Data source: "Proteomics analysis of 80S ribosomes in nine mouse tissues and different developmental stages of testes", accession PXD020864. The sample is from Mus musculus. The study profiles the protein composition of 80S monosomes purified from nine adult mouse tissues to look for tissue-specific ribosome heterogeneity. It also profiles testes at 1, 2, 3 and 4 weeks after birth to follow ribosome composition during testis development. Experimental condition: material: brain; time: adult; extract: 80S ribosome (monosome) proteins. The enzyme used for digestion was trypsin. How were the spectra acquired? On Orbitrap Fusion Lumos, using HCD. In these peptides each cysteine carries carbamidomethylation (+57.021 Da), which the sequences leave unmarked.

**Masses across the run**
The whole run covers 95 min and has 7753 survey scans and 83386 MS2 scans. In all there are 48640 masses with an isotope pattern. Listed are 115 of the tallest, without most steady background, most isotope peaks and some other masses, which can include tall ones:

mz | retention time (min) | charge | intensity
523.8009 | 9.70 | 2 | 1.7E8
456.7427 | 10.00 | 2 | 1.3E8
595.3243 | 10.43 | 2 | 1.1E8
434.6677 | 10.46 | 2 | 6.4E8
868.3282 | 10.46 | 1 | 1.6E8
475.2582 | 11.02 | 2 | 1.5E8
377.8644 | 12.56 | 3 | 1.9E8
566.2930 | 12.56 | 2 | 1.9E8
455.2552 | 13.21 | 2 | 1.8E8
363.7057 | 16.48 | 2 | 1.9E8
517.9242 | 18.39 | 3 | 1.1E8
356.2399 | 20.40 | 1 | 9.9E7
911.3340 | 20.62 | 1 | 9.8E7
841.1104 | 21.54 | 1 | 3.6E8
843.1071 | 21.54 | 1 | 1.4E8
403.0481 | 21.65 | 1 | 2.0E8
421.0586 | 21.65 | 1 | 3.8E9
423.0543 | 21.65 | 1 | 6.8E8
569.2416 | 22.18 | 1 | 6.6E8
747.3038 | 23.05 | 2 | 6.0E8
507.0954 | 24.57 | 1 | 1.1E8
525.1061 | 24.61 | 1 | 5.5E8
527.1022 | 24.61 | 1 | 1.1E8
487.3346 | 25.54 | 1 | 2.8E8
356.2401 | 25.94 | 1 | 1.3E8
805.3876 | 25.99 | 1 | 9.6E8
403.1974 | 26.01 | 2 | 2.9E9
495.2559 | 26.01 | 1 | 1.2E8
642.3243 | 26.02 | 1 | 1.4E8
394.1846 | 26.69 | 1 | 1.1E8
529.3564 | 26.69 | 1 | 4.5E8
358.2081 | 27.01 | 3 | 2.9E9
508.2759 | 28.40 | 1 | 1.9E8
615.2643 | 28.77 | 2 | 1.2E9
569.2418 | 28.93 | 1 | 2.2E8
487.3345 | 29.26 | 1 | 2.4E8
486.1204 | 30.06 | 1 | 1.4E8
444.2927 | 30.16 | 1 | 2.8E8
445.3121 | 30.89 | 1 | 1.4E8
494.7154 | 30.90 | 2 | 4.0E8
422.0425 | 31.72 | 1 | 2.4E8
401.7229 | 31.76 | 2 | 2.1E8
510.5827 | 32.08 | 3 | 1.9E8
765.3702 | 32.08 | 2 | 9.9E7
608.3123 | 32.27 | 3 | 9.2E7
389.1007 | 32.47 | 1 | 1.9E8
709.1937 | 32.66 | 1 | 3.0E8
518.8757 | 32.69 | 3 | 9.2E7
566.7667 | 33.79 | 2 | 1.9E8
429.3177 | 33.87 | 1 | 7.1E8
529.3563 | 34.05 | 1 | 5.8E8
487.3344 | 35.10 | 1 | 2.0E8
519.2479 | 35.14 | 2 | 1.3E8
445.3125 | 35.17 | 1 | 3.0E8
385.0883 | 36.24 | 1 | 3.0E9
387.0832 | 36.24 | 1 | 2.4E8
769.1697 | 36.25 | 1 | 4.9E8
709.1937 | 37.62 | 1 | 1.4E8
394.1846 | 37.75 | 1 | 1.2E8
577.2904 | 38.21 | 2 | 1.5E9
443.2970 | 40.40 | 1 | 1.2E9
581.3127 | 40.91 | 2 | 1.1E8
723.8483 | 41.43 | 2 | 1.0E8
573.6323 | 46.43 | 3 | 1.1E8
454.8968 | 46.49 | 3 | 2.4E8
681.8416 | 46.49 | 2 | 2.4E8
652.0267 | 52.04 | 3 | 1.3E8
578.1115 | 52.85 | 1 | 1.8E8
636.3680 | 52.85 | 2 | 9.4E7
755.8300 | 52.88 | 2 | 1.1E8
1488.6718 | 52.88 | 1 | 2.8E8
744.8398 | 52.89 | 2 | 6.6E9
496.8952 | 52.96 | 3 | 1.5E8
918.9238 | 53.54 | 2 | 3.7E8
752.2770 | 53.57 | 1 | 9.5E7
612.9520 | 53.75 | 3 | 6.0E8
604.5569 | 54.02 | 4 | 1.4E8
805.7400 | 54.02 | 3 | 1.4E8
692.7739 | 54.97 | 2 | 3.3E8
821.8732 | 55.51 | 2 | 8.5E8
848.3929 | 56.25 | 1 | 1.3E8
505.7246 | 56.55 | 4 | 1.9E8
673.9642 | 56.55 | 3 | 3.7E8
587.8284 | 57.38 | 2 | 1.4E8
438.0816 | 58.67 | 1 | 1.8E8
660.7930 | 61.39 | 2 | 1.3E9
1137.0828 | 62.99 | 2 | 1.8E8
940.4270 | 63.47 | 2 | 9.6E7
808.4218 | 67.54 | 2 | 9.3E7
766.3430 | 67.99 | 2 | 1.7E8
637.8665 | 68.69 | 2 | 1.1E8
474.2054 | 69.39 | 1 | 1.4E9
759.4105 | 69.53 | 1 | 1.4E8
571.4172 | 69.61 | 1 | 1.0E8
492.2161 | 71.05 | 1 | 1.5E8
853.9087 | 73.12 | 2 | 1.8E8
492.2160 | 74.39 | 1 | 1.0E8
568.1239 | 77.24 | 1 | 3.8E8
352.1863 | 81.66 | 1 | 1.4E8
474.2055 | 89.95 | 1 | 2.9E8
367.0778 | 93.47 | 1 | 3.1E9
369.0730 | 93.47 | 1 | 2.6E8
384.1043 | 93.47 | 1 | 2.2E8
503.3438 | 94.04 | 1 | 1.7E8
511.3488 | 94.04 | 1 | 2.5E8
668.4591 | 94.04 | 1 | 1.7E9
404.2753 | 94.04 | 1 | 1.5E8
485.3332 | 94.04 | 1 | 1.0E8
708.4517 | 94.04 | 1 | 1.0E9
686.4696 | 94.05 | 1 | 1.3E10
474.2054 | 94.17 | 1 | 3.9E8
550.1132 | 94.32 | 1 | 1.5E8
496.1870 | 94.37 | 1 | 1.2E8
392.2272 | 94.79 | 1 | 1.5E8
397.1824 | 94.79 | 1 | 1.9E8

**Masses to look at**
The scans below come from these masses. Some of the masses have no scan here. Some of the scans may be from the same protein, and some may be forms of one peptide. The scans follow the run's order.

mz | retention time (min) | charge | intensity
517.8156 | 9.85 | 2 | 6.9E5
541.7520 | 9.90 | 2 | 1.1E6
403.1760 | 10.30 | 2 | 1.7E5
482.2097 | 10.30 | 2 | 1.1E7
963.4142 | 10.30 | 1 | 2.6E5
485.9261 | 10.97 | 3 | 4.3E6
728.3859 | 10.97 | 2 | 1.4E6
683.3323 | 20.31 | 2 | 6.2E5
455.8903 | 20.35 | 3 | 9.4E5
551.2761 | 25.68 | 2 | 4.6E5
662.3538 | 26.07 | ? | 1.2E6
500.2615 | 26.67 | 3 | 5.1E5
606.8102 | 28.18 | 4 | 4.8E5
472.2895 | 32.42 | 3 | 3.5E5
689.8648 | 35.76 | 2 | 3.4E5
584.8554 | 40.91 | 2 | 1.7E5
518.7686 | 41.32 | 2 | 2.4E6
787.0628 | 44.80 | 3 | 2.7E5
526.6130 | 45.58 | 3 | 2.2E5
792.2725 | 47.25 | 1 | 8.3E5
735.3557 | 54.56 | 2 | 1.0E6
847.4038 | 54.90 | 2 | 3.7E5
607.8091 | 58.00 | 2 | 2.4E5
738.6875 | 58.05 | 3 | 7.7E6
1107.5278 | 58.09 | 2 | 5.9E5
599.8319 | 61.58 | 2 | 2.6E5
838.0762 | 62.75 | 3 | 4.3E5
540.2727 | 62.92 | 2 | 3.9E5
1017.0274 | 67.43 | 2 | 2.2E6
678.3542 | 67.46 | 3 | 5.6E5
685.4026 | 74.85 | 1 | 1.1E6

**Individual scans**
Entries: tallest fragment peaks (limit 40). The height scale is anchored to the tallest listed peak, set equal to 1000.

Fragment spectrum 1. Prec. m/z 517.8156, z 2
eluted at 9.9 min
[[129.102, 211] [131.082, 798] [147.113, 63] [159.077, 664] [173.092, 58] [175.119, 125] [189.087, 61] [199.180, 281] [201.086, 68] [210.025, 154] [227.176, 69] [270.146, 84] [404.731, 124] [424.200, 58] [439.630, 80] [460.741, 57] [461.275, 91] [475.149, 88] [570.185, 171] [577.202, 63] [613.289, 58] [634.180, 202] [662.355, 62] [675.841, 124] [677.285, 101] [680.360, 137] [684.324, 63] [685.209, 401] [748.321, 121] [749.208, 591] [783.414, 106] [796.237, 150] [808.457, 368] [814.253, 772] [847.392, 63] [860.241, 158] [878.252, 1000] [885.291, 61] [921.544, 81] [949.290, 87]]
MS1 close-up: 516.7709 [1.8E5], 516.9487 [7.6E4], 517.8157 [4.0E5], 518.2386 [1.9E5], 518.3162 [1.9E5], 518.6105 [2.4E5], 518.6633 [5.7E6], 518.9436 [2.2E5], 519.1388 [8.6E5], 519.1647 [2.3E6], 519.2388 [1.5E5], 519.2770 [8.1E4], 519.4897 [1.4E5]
Candidate sequences:
- IIKEKFEK (high)
Protein: V-type proton ATPase subunit D (Atp6v1d, P57746)
Assigned peaks:
- y1, 147.113
- y5, 680.360
- y6, 808.457
- y6^2+, 404.731
- y7, 921.544
- y7^2+, 461.275
- b2, 227.176
- y1-H2O, 129.102
- y5-H2O, 662.355
- a2, 199.180

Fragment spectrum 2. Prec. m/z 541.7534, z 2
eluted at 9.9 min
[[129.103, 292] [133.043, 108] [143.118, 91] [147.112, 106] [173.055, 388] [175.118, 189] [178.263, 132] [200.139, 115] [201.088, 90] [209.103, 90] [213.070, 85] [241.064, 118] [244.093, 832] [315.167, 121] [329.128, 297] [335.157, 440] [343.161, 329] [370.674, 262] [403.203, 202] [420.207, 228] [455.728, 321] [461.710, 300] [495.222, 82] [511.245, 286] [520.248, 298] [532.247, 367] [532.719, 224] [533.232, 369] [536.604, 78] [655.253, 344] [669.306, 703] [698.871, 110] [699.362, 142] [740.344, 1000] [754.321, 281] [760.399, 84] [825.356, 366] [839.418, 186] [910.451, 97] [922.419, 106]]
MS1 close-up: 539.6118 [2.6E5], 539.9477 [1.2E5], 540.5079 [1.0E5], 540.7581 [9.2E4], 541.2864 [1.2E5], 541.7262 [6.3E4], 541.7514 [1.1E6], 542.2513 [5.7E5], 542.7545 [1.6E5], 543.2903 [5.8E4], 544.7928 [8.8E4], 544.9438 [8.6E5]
Candidate sequences:
- (carb)-EAVAHENNR (high)
Protein: Gamma-soluble NSF attachment protein (Napg, Q9CWZ7)
Assigned peaks:
- y1, 175.118
- y3, 403.203
- y4, 532.247
- y5, 669.306
- y5^2+, 335.157
- y6, 740.344
- y6^2+, 370.674
- y7, 839.418
- y7^2+, 420.207
- y8, 910.451
- y8^2+, 455.728
- b1, 173.055
- b2, 244.093
- b3, 343.161
- a3, 315.167
- int. AH, 209.103

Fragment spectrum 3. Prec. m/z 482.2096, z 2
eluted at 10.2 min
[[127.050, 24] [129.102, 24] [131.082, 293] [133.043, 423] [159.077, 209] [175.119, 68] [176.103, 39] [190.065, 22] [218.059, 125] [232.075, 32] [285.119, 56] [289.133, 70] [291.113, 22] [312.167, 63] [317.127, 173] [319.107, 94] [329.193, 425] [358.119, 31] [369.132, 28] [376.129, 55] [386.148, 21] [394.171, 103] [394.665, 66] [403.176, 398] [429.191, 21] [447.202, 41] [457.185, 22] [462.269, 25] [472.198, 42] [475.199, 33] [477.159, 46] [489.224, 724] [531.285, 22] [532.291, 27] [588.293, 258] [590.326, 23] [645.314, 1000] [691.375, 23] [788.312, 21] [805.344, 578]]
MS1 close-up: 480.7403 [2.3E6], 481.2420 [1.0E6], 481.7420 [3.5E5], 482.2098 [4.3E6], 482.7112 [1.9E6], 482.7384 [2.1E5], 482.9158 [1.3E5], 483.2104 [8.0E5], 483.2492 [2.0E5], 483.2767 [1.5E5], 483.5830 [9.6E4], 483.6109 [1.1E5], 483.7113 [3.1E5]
Candidate sequences:
- SACGVCPGR (very high)
Protein: Large ribosomal subunit protein eL34 (Rpl34, Q9D1R9)
Assigned peaks:
- y1, 175.119
- y3, 329.193
- y4, 489.224
- y5, 588.293
- y6, 645.314
- y7, 805.344
- y7^2+, 403.176
- b2, 159.077
- b3, 319.107
- b4, 376.129
- b5, 475.199
- y3-NH3, 312.167
- y4-NH3, 472.198
- y7-NH3, 788.312
- y7-NH3^2+, 394.665
- b4-H2O, 358.119
- b5-H2O, 457.185
- a2, 131.082
- a3, 291.113
- a5, 447.202
- int. CG-CO, 190.065
- int. CG, 218.059
- int. AC, 232.075
- int. CGV, 317.127
- int. CGVC, 477.159
- Imm-C(cam), 133.043

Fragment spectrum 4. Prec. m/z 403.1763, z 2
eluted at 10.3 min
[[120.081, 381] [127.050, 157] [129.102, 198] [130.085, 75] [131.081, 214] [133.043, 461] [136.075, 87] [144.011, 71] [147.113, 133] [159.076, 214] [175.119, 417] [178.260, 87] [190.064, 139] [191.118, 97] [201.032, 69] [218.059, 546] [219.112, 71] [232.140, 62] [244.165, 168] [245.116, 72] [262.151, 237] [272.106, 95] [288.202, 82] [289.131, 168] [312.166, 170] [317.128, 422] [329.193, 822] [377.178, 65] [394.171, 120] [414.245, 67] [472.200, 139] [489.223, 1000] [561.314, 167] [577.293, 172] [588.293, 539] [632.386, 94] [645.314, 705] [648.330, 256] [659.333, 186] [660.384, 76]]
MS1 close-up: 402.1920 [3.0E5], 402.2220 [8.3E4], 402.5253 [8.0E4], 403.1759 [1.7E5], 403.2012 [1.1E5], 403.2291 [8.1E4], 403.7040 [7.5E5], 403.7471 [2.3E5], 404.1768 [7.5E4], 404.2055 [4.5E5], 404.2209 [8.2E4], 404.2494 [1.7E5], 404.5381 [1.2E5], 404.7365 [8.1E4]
Against scan 3, this peptide measures about 158.07 Da lighter. The two peak together, so the shorter may have broken off the longer in the ion source. Recurring here: that scan's y1, y3, y4, y5 and y6. Moved by the same mass: that scan's b4 to 218.059 (b2 here), b5 to 317.128 (b3 here).
Candidate sequences:
- CGVCPGR (very high)
Protein: Large ribosomal subunit protein eL34 (Rpl34, Q9D1R9)
Assigned peaks:
- y1, 175.119
- y2, 232.140
- y3, 329.193
- y4, 489.223
- y4^2+, 245.116
- y5, 588.293
- y6, 645.314
- b2, 218.059
- b3, 317.128
- y3-NH3, 312.166
- y4-NH3, 472.200
- a1, 133.043
- a2, 190.064
- a3, 289.131
- prec-H2O^2+, 394.171

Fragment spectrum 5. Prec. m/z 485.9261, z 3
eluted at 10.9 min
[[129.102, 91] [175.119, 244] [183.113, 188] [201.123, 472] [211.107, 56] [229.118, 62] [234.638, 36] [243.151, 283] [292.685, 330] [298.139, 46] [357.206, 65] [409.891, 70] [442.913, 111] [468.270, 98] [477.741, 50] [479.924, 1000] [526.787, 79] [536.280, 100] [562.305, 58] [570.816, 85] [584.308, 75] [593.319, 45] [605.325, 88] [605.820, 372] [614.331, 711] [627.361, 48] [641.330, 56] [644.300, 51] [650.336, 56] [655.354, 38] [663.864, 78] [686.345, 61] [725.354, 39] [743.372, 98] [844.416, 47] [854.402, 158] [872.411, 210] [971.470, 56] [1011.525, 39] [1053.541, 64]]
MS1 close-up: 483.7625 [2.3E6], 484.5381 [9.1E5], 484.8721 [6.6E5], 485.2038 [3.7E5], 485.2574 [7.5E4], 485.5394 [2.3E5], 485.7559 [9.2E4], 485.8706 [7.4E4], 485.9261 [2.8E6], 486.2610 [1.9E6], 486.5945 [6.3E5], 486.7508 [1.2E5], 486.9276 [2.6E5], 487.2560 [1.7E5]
Candidate sequences:
- EVSAAREEVPGRR (very high)
Protein: V-type proton ATPase subunit B, brain isoform (Atp6v1b2, P62814) (or a close relative)
Assigned peaks:
- y1, 175.119
- y4^2+, 243.151
- y5^2+, 292.685
- y6^2+, 357.206
- y10^2+, 570.816
- y11^3+, 409.891
- y12^2+, 663.864
- y12^3+, 442.913
- b2, 229.118
- b6, 614.331
- b7, 743.372
- b8, 872.411
- b9, 971.470
- b12^2+, 641.330
- y4-NH3, 468.270
- y4-NH3^2+, 234.638
- y9-NH3^2+, 526.787
- y10-NH3^2+, 562.305
- y11-H2O^2+, 605.325
- y11-NH3^2+, 605.820
- y12-NH3^2+, 655.354
- b2-H2O, 211.107
- b3-H2O, 298.139
- b7-H2O, 725.354
- b8-H2O, 854.402
- a2, 201.123
- a8, 844.416
- prec-H2O^3+, 479.924

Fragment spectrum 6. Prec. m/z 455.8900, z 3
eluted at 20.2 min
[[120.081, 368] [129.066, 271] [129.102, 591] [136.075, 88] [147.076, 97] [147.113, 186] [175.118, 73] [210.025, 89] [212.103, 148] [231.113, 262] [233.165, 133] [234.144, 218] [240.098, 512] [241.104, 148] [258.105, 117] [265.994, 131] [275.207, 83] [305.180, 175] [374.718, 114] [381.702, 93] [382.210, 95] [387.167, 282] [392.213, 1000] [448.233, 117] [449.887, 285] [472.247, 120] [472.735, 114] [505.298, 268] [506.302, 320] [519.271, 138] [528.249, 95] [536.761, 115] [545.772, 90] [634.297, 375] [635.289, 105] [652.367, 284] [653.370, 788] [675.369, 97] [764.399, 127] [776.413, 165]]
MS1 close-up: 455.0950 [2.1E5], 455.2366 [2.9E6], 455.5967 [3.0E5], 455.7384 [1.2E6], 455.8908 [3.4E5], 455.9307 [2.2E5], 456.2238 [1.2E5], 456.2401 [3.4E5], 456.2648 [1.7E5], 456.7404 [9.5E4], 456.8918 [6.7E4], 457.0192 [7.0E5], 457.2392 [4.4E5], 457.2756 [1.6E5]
Candidate sequences:
- QFEQAKDACLR (very high)
Protein: Gamma-soluble NSF attachment protein (Napg, Q9CWZ7)
Assigned peaks:
- y1, 175.118
- y3, 448.233
- y4, 519.271
- y5, 634.297
- y6^2+, 381.702
- y9^2+, 545.772
- y8-H2O^2+, 472.247
- y8-NH3^2+, 472.735
- y9-H2O^2+, 536.761
- b3-H2O, 387.167
- prec-H2O^3+, 449.887
- Imm-F, 120.081

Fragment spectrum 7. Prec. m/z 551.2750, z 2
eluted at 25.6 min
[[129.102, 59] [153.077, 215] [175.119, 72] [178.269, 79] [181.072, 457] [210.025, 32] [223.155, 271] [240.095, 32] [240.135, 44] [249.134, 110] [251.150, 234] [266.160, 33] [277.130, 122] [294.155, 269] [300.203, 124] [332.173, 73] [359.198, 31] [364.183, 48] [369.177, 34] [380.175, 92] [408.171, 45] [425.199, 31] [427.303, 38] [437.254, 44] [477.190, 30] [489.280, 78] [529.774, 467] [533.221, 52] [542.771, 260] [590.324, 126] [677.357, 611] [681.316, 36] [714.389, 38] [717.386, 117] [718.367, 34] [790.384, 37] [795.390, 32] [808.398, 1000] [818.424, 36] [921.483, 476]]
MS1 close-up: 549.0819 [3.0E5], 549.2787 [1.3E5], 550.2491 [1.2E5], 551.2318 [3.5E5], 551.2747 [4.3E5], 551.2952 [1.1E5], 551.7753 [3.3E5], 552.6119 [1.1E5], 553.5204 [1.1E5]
Candidate sequences:
- (carb)-HIMSTTNVR (high)
Protein: Vesicular glutamate transporter 1 (Slc17a7, Q3TXX4)
Assigned peaks:
- y1, 175.119
- y4, 489.280
- y5, 590.324
- y6, 677.357
- y7, 808.398
- y8, 921.483
- b1, 181.072
- b2, 294.155
- b3, 425.199
- y7-H2O, 790.384
- a1, 153.077
- a2, 266.160

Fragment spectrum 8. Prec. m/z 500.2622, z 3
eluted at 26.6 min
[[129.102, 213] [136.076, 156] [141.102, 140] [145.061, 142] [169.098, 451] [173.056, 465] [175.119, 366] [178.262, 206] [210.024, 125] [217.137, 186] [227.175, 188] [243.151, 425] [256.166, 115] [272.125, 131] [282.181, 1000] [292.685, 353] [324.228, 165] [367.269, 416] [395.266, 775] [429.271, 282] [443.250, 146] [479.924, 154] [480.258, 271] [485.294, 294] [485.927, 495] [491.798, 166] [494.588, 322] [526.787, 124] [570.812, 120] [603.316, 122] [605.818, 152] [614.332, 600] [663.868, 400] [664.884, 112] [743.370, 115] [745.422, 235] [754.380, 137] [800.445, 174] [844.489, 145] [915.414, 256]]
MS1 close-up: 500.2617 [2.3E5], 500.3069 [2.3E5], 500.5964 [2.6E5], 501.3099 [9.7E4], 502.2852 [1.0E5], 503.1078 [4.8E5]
Relative to scan 5, the neutral mass is about 43.01 Da heavier. Recurring here: that scan's y1, y4^2+, y5^2+, y10^2+ and y12^2+. Shifted by that mass: scan 5's b2 to 272.125, b8 to 915.414.
Candidate sequences:
- (carb)-EVSAAREEVPGRR (high)
Protein: V-type proton ATPase subunit B, brain isoform (Atp6v1b2, P62814) (or a close relative)
Assigned peaks:
- y1, 175.119
- y4, 485.294
- y4^2+, 243.151
- y5^2+, 292.685
- y10^2+, 570.812
- y11^2+, 614.332
- y12^2+, 663.868
- b1, 173.056
- b2, 272.125
- b8, 915.414
- y9-NH3^2+, 526.787
- y11-NH3^2+, 605.818
- a1, 145.061
- prec-NH3^3+, 494.588

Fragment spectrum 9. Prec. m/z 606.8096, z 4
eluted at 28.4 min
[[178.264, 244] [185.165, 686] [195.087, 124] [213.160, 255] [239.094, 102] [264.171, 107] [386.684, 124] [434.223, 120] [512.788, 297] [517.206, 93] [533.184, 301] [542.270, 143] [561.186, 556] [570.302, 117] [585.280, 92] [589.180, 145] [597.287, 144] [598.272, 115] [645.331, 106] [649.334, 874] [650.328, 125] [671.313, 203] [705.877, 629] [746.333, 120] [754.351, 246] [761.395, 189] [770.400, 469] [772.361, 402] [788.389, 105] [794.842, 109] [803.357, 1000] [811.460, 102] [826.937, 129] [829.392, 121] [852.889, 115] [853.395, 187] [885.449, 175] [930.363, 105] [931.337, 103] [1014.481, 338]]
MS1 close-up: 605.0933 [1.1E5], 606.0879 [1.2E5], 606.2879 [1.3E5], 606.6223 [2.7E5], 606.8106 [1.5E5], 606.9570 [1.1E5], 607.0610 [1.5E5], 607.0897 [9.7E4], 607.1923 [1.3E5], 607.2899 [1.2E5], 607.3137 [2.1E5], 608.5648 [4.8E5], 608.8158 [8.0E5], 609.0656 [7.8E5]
Candidate sequences:
- RQEGAETLELSADGRPVTTHTR (high)
Protein: Vesicular glutamate transporter 1 (Slc17a7, Q3TXX4)
Assigned peaks:
- y9^2+, 512.788
- y10^2+, 570.302
- y12^2+, 649.334
- y13^2+, 705.877
- y14^2+, 770.400
- y15^2+, 826.937
- b5, 542.270
- b6, 671.313
- b7, 772.361
- b7^2+, 386.684
- b8, 885.449
- b9, 1014.481
- y14-H2O^2+, 761.395
- b7-H2O, 754.351
- b8-H2O^2+, 434.223

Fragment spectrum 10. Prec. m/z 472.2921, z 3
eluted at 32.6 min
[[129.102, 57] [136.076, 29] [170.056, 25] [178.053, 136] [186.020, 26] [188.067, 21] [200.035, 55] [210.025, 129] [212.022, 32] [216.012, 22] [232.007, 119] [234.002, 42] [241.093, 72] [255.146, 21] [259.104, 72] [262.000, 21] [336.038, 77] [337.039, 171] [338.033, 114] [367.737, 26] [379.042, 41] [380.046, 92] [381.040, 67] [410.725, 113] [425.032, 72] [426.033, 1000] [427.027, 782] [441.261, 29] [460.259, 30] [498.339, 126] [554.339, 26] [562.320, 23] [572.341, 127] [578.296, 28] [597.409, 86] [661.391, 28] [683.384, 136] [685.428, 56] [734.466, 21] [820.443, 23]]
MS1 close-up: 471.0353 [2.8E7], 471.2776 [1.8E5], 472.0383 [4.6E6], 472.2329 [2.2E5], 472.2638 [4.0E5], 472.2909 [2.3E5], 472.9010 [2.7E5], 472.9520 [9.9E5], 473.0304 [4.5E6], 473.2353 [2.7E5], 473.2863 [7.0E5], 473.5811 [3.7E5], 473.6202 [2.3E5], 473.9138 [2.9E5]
Candidate sequences:
- KTIAQVLVHLHR (low)
Protein: Gamma-soluble NSF attachment protein (Napg, Q9CWZ7), if the peptide is right
Assigned peaks:
- y4, 562.320
- y5, 661.391
Likely also present: RVNAIEHVIIPR (3+, m/z 472.95): y4 498.339, b5 554.339, y5 597.409, b6 683.384, y6 734.466, b7 820.443

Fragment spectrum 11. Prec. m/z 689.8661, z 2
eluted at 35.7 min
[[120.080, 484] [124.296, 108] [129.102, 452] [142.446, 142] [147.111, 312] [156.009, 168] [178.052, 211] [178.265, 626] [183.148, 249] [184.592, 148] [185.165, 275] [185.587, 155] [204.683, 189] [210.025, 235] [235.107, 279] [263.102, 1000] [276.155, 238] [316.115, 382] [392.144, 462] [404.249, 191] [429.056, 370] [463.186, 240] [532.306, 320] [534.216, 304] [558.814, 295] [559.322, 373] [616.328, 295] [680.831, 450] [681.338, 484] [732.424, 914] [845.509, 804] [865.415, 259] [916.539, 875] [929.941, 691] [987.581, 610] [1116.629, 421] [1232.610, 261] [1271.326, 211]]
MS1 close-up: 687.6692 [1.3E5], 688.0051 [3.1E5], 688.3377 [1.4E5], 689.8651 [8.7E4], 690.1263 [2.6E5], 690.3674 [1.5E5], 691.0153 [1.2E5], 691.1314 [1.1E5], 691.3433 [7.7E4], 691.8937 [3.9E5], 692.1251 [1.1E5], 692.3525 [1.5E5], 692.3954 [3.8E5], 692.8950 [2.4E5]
Candidate sequences:
- FDEAALSIQKEK (very high)
Protein: Gamma-soluble NSF attachment protein (Napg, Q9CWZ7)
Assigned peaks:
- y1, 147.111
- y2, 276.155
- y3, 404.249
- y4, 532.306
- y6, 732.424
- y7, 845.509
- y8, 916.539
- y9, 987.581
- y10, 1116.629
- y10^2+, 558.814
- y11^2+, 616.328
- b2, 263.102
- b3, 392.144
- b4, 463.186
- b5, 534.216
- b11, 1232.610
- y1-H2O, 129.102
- a2, 235.107
- int. DEA, 316.115
- Imm-F, 120.080

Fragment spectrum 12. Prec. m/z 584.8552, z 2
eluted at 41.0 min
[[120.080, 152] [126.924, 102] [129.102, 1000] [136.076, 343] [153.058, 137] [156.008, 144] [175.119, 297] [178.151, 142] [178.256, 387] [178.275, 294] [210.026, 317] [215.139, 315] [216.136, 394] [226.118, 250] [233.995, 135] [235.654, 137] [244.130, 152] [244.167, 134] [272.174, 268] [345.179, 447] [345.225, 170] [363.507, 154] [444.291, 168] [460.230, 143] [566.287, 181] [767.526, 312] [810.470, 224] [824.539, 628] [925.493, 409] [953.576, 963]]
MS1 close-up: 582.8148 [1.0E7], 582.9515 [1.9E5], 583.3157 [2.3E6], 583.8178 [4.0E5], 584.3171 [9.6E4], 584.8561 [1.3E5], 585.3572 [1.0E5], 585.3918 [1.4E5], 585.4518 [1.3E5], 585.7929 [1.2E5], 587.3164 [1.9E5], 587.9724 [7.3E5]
Candidate sequences:
- SKEGPLLVLGR (very high)
Protein: Peptidyl-glycine alpha-amidating monooxygenase (Pam, P97467)
Assigned peaks:
- y1, 175.119
- y3, 345.225
- y4, 444.291
- y7, 767.526
- y8, 824.539
- y9, 953.576
- b2, 216.136
- b3, 345.179

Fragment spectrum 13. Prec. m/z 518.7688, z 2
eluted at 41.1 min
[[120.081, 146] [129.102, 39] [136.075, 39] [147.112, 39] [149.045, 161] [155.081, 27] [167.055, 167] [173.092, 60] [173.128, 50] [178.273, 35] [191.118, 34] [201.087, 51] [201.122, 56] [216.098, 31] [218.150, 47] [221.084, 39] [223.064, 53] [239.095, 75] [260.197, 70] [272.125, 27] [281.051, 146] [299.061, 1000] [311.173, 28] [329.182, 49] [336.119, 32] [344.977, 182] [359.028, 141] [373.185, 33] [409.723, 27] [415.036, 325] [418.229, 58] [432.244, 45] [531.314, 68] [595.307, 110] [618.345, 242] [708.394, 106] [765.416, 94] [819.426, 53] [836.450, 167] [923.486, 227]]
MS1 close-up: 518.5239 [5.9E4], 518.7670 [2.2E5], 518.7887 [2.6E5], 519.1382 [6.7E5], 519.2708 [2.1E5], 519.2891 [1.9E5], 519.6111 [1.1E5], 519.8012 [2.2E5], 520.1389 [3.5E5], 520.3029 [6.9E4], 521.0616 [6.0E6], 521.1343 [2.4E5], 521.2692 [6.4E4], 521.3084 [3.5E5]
Candidate sequences:
- EAAFSLAEAK (very high)
Protein: V-type proton ATPase subunit D (Atp6v1d, P57746)
Assigned peaks:
- y1, 147.112
- y2, 218.150
- y4, 418.229
- y5, 531.314
- y6, 618.345
- y7, 765.416
- y8, 836.450
- b2, 201.087
- b3, 272.125
- y1-H2O, 129.102
- y2-NH3, 201.122
- y3-H2O, 329.182
- y8-NH3, 819.426
- y8-H2O^2+, 409.723
- a2, 173.092
- Imm-F, 120.081
Likely also present: ISQLYGDLK (2+, m/z 518.79): y2 260.197, y4 432.244, y5 595.307, y6 708.394, y8 923.486

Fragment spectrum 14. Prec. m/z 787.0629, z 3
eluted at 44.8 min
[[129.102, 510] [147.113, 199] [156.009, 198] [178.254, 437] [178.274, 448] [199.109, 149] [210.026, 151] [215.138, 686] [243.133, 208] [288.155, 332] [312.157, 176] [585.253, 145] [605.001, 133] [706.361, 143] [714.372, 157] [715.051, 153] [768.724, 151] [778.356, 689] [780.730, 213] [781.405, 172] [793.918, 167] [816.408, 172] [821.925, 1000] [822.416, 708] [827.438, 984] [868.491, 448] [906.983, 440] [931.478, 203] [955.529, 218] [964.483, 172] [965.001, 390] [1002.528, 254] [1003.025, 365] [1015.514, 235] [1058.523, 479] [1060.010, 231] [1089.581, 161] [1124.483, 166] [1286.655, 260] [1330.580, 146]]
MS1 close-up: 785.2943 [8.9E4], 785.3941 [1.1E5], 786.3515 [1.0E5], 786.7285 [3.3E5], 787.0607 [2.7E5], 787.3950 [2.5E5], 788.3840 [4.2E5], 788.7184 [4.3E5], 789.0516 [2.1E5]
Candidate sequences:
- EISTDGLGGGDCLKKPGGAGEARL via the M+1 peak (high)
Protein: 1-acyl-sn-glycerol-3-phosphate acyltransferase alpha (Agpat1, O35083)
Assigned peaks:
- y9, 827.438
- y10, 955.529
- y17^2+, 821.925
- y20^2+, 964.483
- y22^2+, 1058.523
- b2, 243.133
- b3-H2O, 312.157
- b6-H2O, 585.253
- a2, 215.138
- prec-H2O^3+, 780.730

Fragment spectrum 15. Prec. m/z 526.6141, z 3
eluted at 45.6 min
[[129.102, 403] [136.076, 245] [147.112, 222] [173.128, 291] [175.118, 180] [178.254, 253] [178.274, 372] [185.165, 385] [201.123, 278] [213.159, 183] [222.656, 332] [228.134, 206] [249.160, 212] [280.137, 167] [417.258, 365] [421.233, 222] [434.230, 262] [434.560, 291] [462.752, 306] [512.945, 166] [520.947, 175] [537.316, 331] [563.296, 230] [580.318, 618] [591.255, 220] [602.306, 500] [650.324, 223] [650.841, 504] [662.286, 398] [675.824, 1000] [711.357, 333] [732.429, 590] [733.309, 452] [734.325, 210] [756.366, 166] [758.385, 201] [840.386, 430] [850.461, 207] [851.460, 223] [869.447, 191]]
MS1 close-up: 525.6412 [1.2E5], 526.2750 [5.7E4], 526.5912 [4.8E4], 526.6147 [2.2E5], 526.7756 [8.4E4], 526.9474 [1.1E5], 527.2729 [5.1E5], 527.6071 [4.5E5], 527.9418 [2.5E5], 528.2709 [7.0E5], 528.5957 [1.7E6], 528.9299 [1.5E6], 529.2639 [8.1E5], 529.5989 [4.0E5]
Candidate sequences: none found

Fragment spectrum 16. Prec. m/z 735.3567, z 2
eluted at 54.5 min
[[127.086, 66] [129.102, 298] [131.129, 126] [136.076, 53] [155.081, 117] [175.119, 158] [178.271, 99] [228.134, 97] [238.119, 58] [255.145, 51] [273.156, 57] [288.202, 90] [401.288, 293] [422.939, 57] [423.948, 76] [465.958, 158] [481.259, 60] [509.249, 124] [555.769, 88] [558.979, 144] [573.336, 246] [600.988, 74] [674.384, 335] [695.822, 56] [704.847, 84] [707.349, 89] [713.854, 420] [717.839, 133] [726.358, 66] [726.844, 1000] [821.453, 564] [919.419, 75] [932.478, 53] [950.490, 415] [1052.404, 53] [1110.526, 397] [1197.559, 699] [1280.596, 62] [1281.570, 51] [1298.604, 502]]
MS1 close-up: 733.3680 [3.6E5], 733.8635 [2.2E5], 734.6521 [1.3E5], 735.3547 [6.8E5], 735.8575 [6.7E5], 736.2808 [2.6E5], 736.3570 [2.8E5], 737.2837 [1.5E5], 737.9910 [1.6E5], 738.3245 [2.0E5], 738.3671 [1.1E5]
Candidate sequences:
- (carb)-KTSCEFTGDILR (moderate)
- K(carb)TSCEFTGDILR (very low)
Too few site-determining ions to place the modification firmly.
Protein: V-type proton ATPase subunit B, brain isoform (Atp6v1b2, P62814)
Assigned peaks, taking the likeliest candidate:
- y1, 175.119
- y2, 288.202
- y3, 401.288
- y5, 573.336
- y6, 674.384
- y7, 821.453
- y8, 950.490
- y9, 1110.526
- y9^2+, 555.769
- y10, 1197.559
- y11, 1298.604
- b2, 273.156
- y8-H2O, 932.478
- y11-H2O, 1280.596
- y11-NH3, 1281.570
- b2-H2O, 255.145
- b9-NH3, 1052.404
- prec-H2O^2+, 726.358
- prec-NH3^2+, 726.844

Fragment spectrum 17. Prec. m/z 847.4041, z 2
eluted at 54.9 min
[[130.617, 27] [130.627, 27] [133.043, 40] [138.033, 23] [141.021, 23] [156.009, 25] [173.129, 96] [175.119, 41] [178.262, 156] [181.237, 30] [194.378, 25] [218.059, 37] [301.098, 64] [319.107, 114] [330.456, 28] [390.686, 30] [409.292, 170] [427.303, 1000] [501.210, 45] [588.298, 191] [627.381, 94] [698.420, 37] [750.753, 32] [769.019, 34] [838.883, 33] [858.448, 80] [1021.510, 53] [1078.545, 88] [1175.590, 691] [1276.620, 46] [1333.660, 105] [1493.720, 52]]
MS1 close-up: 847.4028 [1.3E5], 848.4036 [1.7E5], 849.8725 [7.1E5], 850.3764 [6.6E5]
Candidate sequences:
- TVCGTPGYCAPEILR (very high)
Protein: Calcium/calmodulin-dependent protein kinase type IV (Camk4, P08414)
Assigned peaks:
- y1, 175.119
- y5, 627.381
- y6, 698.420
- y7, 858.448
- y8, 1021.510
- y9, 1078.545
- y10, 1175.590
- y10^2+, 588.298
- y11, 1276.620
- y12, 1333.660
- b5-H2O, 501.210
- a2, 173.129
- prec-NH3^2+, 838.883
- int. CG, 218.059
- int. CGT-H2O, 301.098
- int. CGT, 319.107
- Imm-C(cam), 133.043

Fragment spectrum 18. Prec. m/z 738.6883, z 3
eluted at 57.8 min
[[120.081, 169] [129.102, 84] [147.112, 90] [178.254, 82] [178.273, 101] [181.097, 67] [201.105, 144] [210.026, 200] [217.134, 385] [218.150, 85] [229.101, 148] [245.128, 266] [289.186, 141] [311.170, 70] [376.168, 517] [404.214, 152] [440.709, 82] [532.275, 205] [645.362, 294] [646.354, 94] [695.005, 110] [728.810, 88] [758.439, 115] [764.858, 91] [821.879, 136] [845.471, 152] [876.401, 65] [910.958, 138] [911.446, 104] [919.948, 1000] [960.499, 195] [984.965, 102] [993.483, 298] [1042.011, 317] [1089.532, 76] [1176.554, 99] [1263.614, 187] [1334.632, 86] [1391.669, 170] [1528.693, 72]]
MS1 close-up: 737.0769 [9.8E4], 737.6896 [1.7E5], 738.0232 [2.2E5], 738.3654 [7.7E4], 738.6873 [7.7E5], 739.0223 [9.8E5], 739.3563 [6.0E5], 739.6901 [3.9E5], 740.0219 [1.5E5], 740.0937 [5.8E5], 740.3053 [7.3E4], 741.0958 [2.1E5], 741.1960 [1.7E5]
Candidate sequences:
- MPFPVNHGASSEDSLLQDAAK (very high)
Protein: Ubiquitin carboxyl-terminal hydrolase isozyme L1 (Uchl1, Q9R0P9)
Assigned peaks:
- y1, 147.112
- y2, 218.150
- y3, 289.186
- y4, 404.214
- y5, 532.275
- y6, 645.362
- y7, 758.439
- y8, 845.471
- y9, 960.499
- y10, 1089.532
- y11, 1176.554
- y12, 1263.614
- y13, 1334.632
- y14, 1391.669
- y15^2+, 764.858
- y16^2+, 821.879
- y18^2+, 919.948
- y19^2+, 993.483
- y20^2+, 1042.011
- y20^3+, 695.005
- b2, 229.101
- b3, 376.168
- b8^2+, 440.709
- b14^2+, 728.810
- y1-H2O, 129.102
- y18-NH3^2+, 911.446
- y19-NH3^2+, 984.965
- a2, 201.105
- int. PF-CO, 217.134
- int. PF, 245.128
- int. PVN, 311.170
- Imm-F, 120.081

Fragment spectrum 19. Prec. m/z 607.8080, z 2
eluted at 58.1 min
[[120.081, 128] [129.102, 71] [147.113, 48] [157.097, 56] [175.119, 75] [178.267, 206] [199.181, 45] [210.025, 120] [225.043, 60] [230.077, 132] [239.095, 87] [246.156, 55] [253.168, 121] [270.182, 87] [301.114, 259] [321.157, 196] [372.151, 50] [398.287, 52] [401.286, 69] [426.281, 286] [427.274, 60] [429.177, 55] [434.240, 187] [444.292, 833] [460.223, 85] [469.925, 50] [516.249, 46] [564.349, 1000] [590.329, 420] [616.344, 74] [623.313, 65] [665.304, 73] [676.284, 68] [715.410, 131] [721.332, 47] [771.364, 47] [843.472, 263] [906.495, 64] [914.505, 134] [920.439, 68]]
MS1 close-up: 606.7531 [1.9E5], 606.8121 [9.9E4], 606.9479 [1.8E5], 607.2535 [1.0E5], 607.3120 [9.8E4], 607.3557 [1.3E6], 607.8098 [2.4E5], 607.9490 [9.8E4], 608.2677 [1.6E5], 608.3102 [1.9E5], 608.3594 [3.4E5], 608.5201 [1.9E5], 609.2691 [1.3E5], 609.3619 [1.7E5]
Candidate sequences:
- (carb)-GEAAGAVQELAR (high)
Protein: ProSAAS (Pcsk1n, Q9QXV0)
Assigned peaks:
- y1, 175.119
- y2, 246.156
- y5, 616.344
- y6, 715.410
- y8, 843.472
- y9, 914.505
- b2, 230.077
- b3, 301.114
- b4, 372.151
- b5, 429.177

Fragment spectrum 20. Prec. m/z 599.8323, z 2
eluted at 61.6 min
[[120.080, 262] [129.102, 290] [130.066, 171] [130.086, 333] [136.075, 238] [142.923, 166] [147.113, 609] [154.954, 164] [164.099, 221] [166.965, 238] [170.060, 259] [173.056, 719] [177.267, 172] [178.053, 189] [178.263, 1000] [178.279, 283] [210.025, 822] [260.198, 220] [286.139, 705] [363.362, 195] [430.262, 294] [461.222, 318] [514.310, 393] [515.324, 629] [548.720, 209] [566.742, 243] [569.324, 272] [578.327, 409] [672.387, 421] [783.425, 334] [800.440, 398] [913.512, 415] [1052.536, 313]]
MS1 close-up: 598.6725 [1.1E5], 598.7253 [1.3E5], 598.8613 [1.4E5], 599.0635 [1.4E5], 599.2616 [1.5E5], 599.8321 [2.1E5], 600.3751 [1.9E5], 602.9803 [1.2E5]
Candidate sequences:
- (carb)-ELLQHQFLK (high)
Protein: Serine/threonine-protein kinase PAK 1 (Pak1, O88643)
Assigned peaks:
- y1, 147.113
- y2, 260.198
- y5, 672.387
- y6, 800.440
- y7, 913.512
- b1, 173.056
- b2, 286.139
- b8, 1052.536
- y1-H2O, 129.102
- y1-NH3, 130.086
- y6-NH3, 783.425
- Imm-F, 120.080

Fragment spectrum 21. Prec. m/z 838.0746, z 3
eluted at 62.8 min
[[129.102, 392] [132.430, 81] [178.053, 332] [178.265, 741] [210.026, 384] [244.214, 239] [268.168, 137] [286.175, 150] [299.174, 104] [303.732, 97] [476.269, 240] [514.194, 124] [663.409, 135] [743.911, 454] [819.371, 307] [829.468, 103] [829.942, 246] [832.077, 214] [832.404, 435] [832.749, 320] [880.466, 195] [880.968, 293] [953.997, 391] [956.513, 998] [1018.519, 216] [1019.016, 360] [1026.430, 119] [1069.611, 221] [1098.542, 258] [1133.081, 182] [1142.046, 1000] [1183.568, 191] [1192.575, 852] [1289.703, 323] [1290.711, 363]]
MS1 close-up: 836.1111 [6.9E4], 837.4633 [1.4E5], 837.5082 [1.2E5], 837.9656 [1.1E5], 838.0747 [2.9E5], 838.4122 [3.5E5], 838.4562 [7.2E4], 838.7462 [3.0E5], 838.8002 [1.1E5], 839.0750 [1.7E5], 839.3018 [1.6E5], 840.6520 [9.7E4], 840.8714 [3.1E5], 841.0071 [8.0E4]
Candidate sequences:
- KTSCEFTGDILRTPVSEDMLGR (high)
Protein: V-type proton ATPase subunit B, brain isoform (Atp6v1b2, P62814)
Assigned peaks:
- y4, 476.269
- y13^2+, 743.911
- y15^2+, 829.942
- y16^2+, 880.466
- y17^2+, 953.997
- y18^2+, 1018.519
- y19^2+, 1098.542
- y20^2+, 1142.046
- y21^2+, 1192.575
- b9, 1026.430
- y21-H2O^2+, 1183.568
- b3-H2O, 299.174
- prec-H2O^3+, 832.077
- prec-NH3^3+, 832.404
- y16^2+ M+1, 880.968
- y18^2+ M+1, 1019.016

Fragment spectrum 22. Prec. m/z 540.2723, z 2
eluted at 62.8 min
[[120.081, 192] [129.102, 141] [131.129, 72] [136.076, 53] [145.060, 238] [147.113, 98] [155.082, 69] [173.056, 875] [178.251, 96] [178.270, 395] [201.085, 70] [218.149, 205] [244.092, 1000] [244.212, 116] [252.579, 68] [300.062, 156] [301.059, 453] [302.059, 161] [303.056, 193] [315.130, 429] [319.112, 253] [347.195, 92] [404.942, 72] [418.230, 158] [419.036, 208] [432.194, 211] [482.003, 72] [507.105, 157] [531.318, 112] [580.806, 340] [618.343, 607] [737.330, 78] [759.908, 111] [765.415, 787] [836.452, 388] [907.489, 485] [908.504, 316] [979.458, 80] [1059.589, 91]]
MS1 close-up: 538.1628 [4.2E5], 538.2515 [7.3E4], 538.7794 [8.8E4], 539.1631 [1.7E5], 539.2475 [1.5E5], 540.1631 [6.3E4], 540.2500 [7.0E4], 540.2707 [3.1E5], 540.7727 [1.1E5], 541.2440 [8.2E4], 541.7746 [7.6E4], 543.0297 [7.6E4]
Relative to scan 13, the neutral mass is about 43.01 Da heavier. The peaks in common include scan 13's y1, y2, y4, y5, y6, y7 and y8. Shifted by that mass: scan 13's b2 to 244.092, b3 to 315.130.
Candidate sequences:
- (carb)-EAAFSLAEAK (high)
Protein: V-type proton ATPase subunit D (Atp6v1d, P57746)
Assigned peaks:
- y1, 147.113
- y2, 218.149
- y3, 347.195
- y4, 418.230
- y5, 531.318
- y6, 618.343
- y7, 765.415
- y8, 836.452
- y9, 907.489
- b1, 173.056
- b2, 244.092
- b3, 315.130
- y1-H2O, 129.102
- a1, 145.060
- int. AE, 201.085
- Imm-F, 120.081

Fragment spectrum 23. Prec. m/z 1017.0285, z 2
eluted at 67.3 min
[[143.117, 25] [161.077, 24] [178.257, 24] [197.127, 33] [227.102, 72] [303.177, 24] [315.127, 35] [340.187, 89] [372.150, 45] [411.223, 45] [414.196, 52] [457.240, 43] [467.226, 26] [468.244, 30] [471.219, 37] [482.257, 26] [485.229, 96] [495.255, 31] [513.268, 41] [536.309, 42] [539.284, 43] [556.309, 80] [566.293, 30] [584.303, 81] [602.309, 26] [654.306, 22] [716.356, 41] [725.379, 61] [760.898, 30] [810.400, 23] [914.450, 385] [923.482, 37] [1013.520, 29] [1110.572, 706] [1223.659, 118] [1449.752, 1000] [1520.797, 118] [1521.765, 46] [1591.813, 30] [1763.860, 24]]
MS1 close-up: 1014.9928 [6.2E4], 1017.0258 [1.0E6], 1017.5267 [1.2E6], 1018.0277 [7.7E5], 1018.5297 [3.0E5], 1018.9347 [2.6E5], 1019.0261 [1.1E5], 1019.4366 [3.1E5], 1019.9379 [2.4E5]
Candidate sequences:
- GIVN(deam)GAAPELPVPTGGPMAGAR (high)
Protein: V-type proton ATPase subunit B, brain isoform (Atp6v1b2, P62814)
Assigned peaks:
- y3, 303.177
- y6, 602.309
- y8, 716.356
- y10, 914.450
- y11, 1013.520
- y12, 1110.572
- y13, 1223.659
- y15, 1449.752
- y15^2+, 725.379
- y16, 1520.797
- y16^2+, 760.898
- y17, 1591.813
- y19, 1763.860
- b6, 513.268
- b7, 584.303
- b9, 810.400
- b10, 923.482
- b6-H2O, 495.255
- b7-H2O, 566.293
- a2, 143.117
- a7, 556.309
- int. PV, 197.127
- int. PE, 227.102
- int. N(deam)GAA, 315.127
- int. PEL, 340.187
- int. APEL, 411.223
- int. PELPV, 536.309

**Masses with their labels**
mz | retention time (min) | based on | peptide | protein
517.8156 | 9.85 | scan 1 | IIKEKFEK | Atp6v1d
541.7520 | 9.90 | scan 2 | (carb)-EAVAHENNR | Napg
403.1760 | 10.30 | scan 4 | CGVCPGR | Rpl34
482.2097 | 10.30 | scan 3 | SACGVCPGR | Rpl34
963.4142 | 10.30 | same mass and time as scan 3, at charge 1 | SACGVCPGR | Rpl34
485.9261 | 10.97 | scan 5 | EVSAAREEVPGRR | Atp6v1b2 (or a close relative)
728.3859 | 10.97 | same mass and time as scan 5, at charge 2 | EVSAAREEVPGRR | Atp6v1b2 (or a close relative)
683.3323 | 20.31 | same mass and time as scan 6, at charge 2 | QFEQAKDACLR | Napg
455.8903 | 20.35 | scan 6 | QFEQAKDACLR | Napg
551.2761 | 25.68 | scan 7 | (carb)-HIMSTTNVR | Slc17a7
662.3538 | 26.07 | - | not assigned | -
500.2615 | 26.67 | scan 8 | (carb)-EVSAAREEVPGRR | Atp6v1b2 (or a close relative)
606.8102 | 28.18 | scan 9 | RQEGAETLELSADGRPVTTHTR | Slc17a7
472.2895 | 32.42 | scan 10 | KTIAQVLVHLHR (uncertain) | Napg, if the peptide is right
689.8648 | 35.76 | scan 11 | FDEAALSIQKEK | Napg
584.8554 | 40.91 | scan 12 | SKEGPLLVLGR | Pam
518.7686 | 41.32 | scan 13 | EAAFSLAEAK | Atp6v1d
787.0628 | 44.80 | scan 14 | EISTDGLGGGDCLKKPGGAGEARL via the M+1 peak | Agpat1
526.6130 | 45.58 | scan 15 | not assigned | -
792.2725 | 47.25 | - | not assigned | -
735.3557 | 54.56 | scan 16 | (carb)-KTSCEFTGDILR (site uncertain) | Atp6v1b2
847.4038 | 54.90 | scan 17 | TVCGTPGYCAPEILR | Camk4
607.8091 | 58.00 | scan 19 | (carb)-GEAAGAVQELAR | Pcsk1n
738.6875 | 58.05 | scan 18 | MPFPVNHGASSEDSLLQDAAK | Uchl1
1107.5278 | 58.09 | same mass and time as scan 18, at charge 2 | MPFPVNHGASSEDSLLQDAAK | Uchl1
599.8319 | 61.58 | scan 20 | (carb)-ELLQHQFLK | Pak1
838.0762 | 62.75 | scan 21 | KTSCEFTGDILRTPVSEDMLGR | Atp6v1b2
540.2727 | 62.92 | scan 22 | (carb)-EAAFSLAEAK | Atp6v1d
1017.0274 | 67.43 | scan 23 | GIVN(deam)GAAPELPVPTGGPMAGAR | Atp6v1b2
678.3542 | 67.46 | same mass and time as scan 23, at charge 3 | GIVN(deam)GAAPELPVPTGGPMAGAR | Atp6v1b2
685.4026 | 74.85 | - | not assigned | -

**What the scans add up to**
- Scans 1, 13 and 22: 2 peptides of V-type proton ATPase subunit D (Atp6v1d, P57746). These scans cover residues 64-73 and 211-218 of its 247 residues.
- Scans 2, 6 and 11: 3 peptides of Gamma-soluble NSF attachment protein (Napg, Q9CWZ7). These scans cover residues 50-69 and 170-181 of its 312 residues. Scan 10 may belong here too.
- Scans 3 and 4: 2 peptides of Large ribosomal subunit protein eL34 (Rpl34, Q9D1R9). These scans cover residues 44-52 of its 117 residues.
- Scans 5, 8, 16, 21 and 23: 4 peptides of V-type proton ATPase subunit B, brain isoform (Atp6v1b2, P62814). These scans cover residues 8-29, 109-130 and 309-321 of its 511 residues. 1 of the peptides could also come from a close relative.
- Scans 7 and 9: 2 peptides of Vesicular glutamate transporter 1 (Slc17a7, Q3TXX4). These scans cover residues 26-47 and 369-377 of its 560 residues.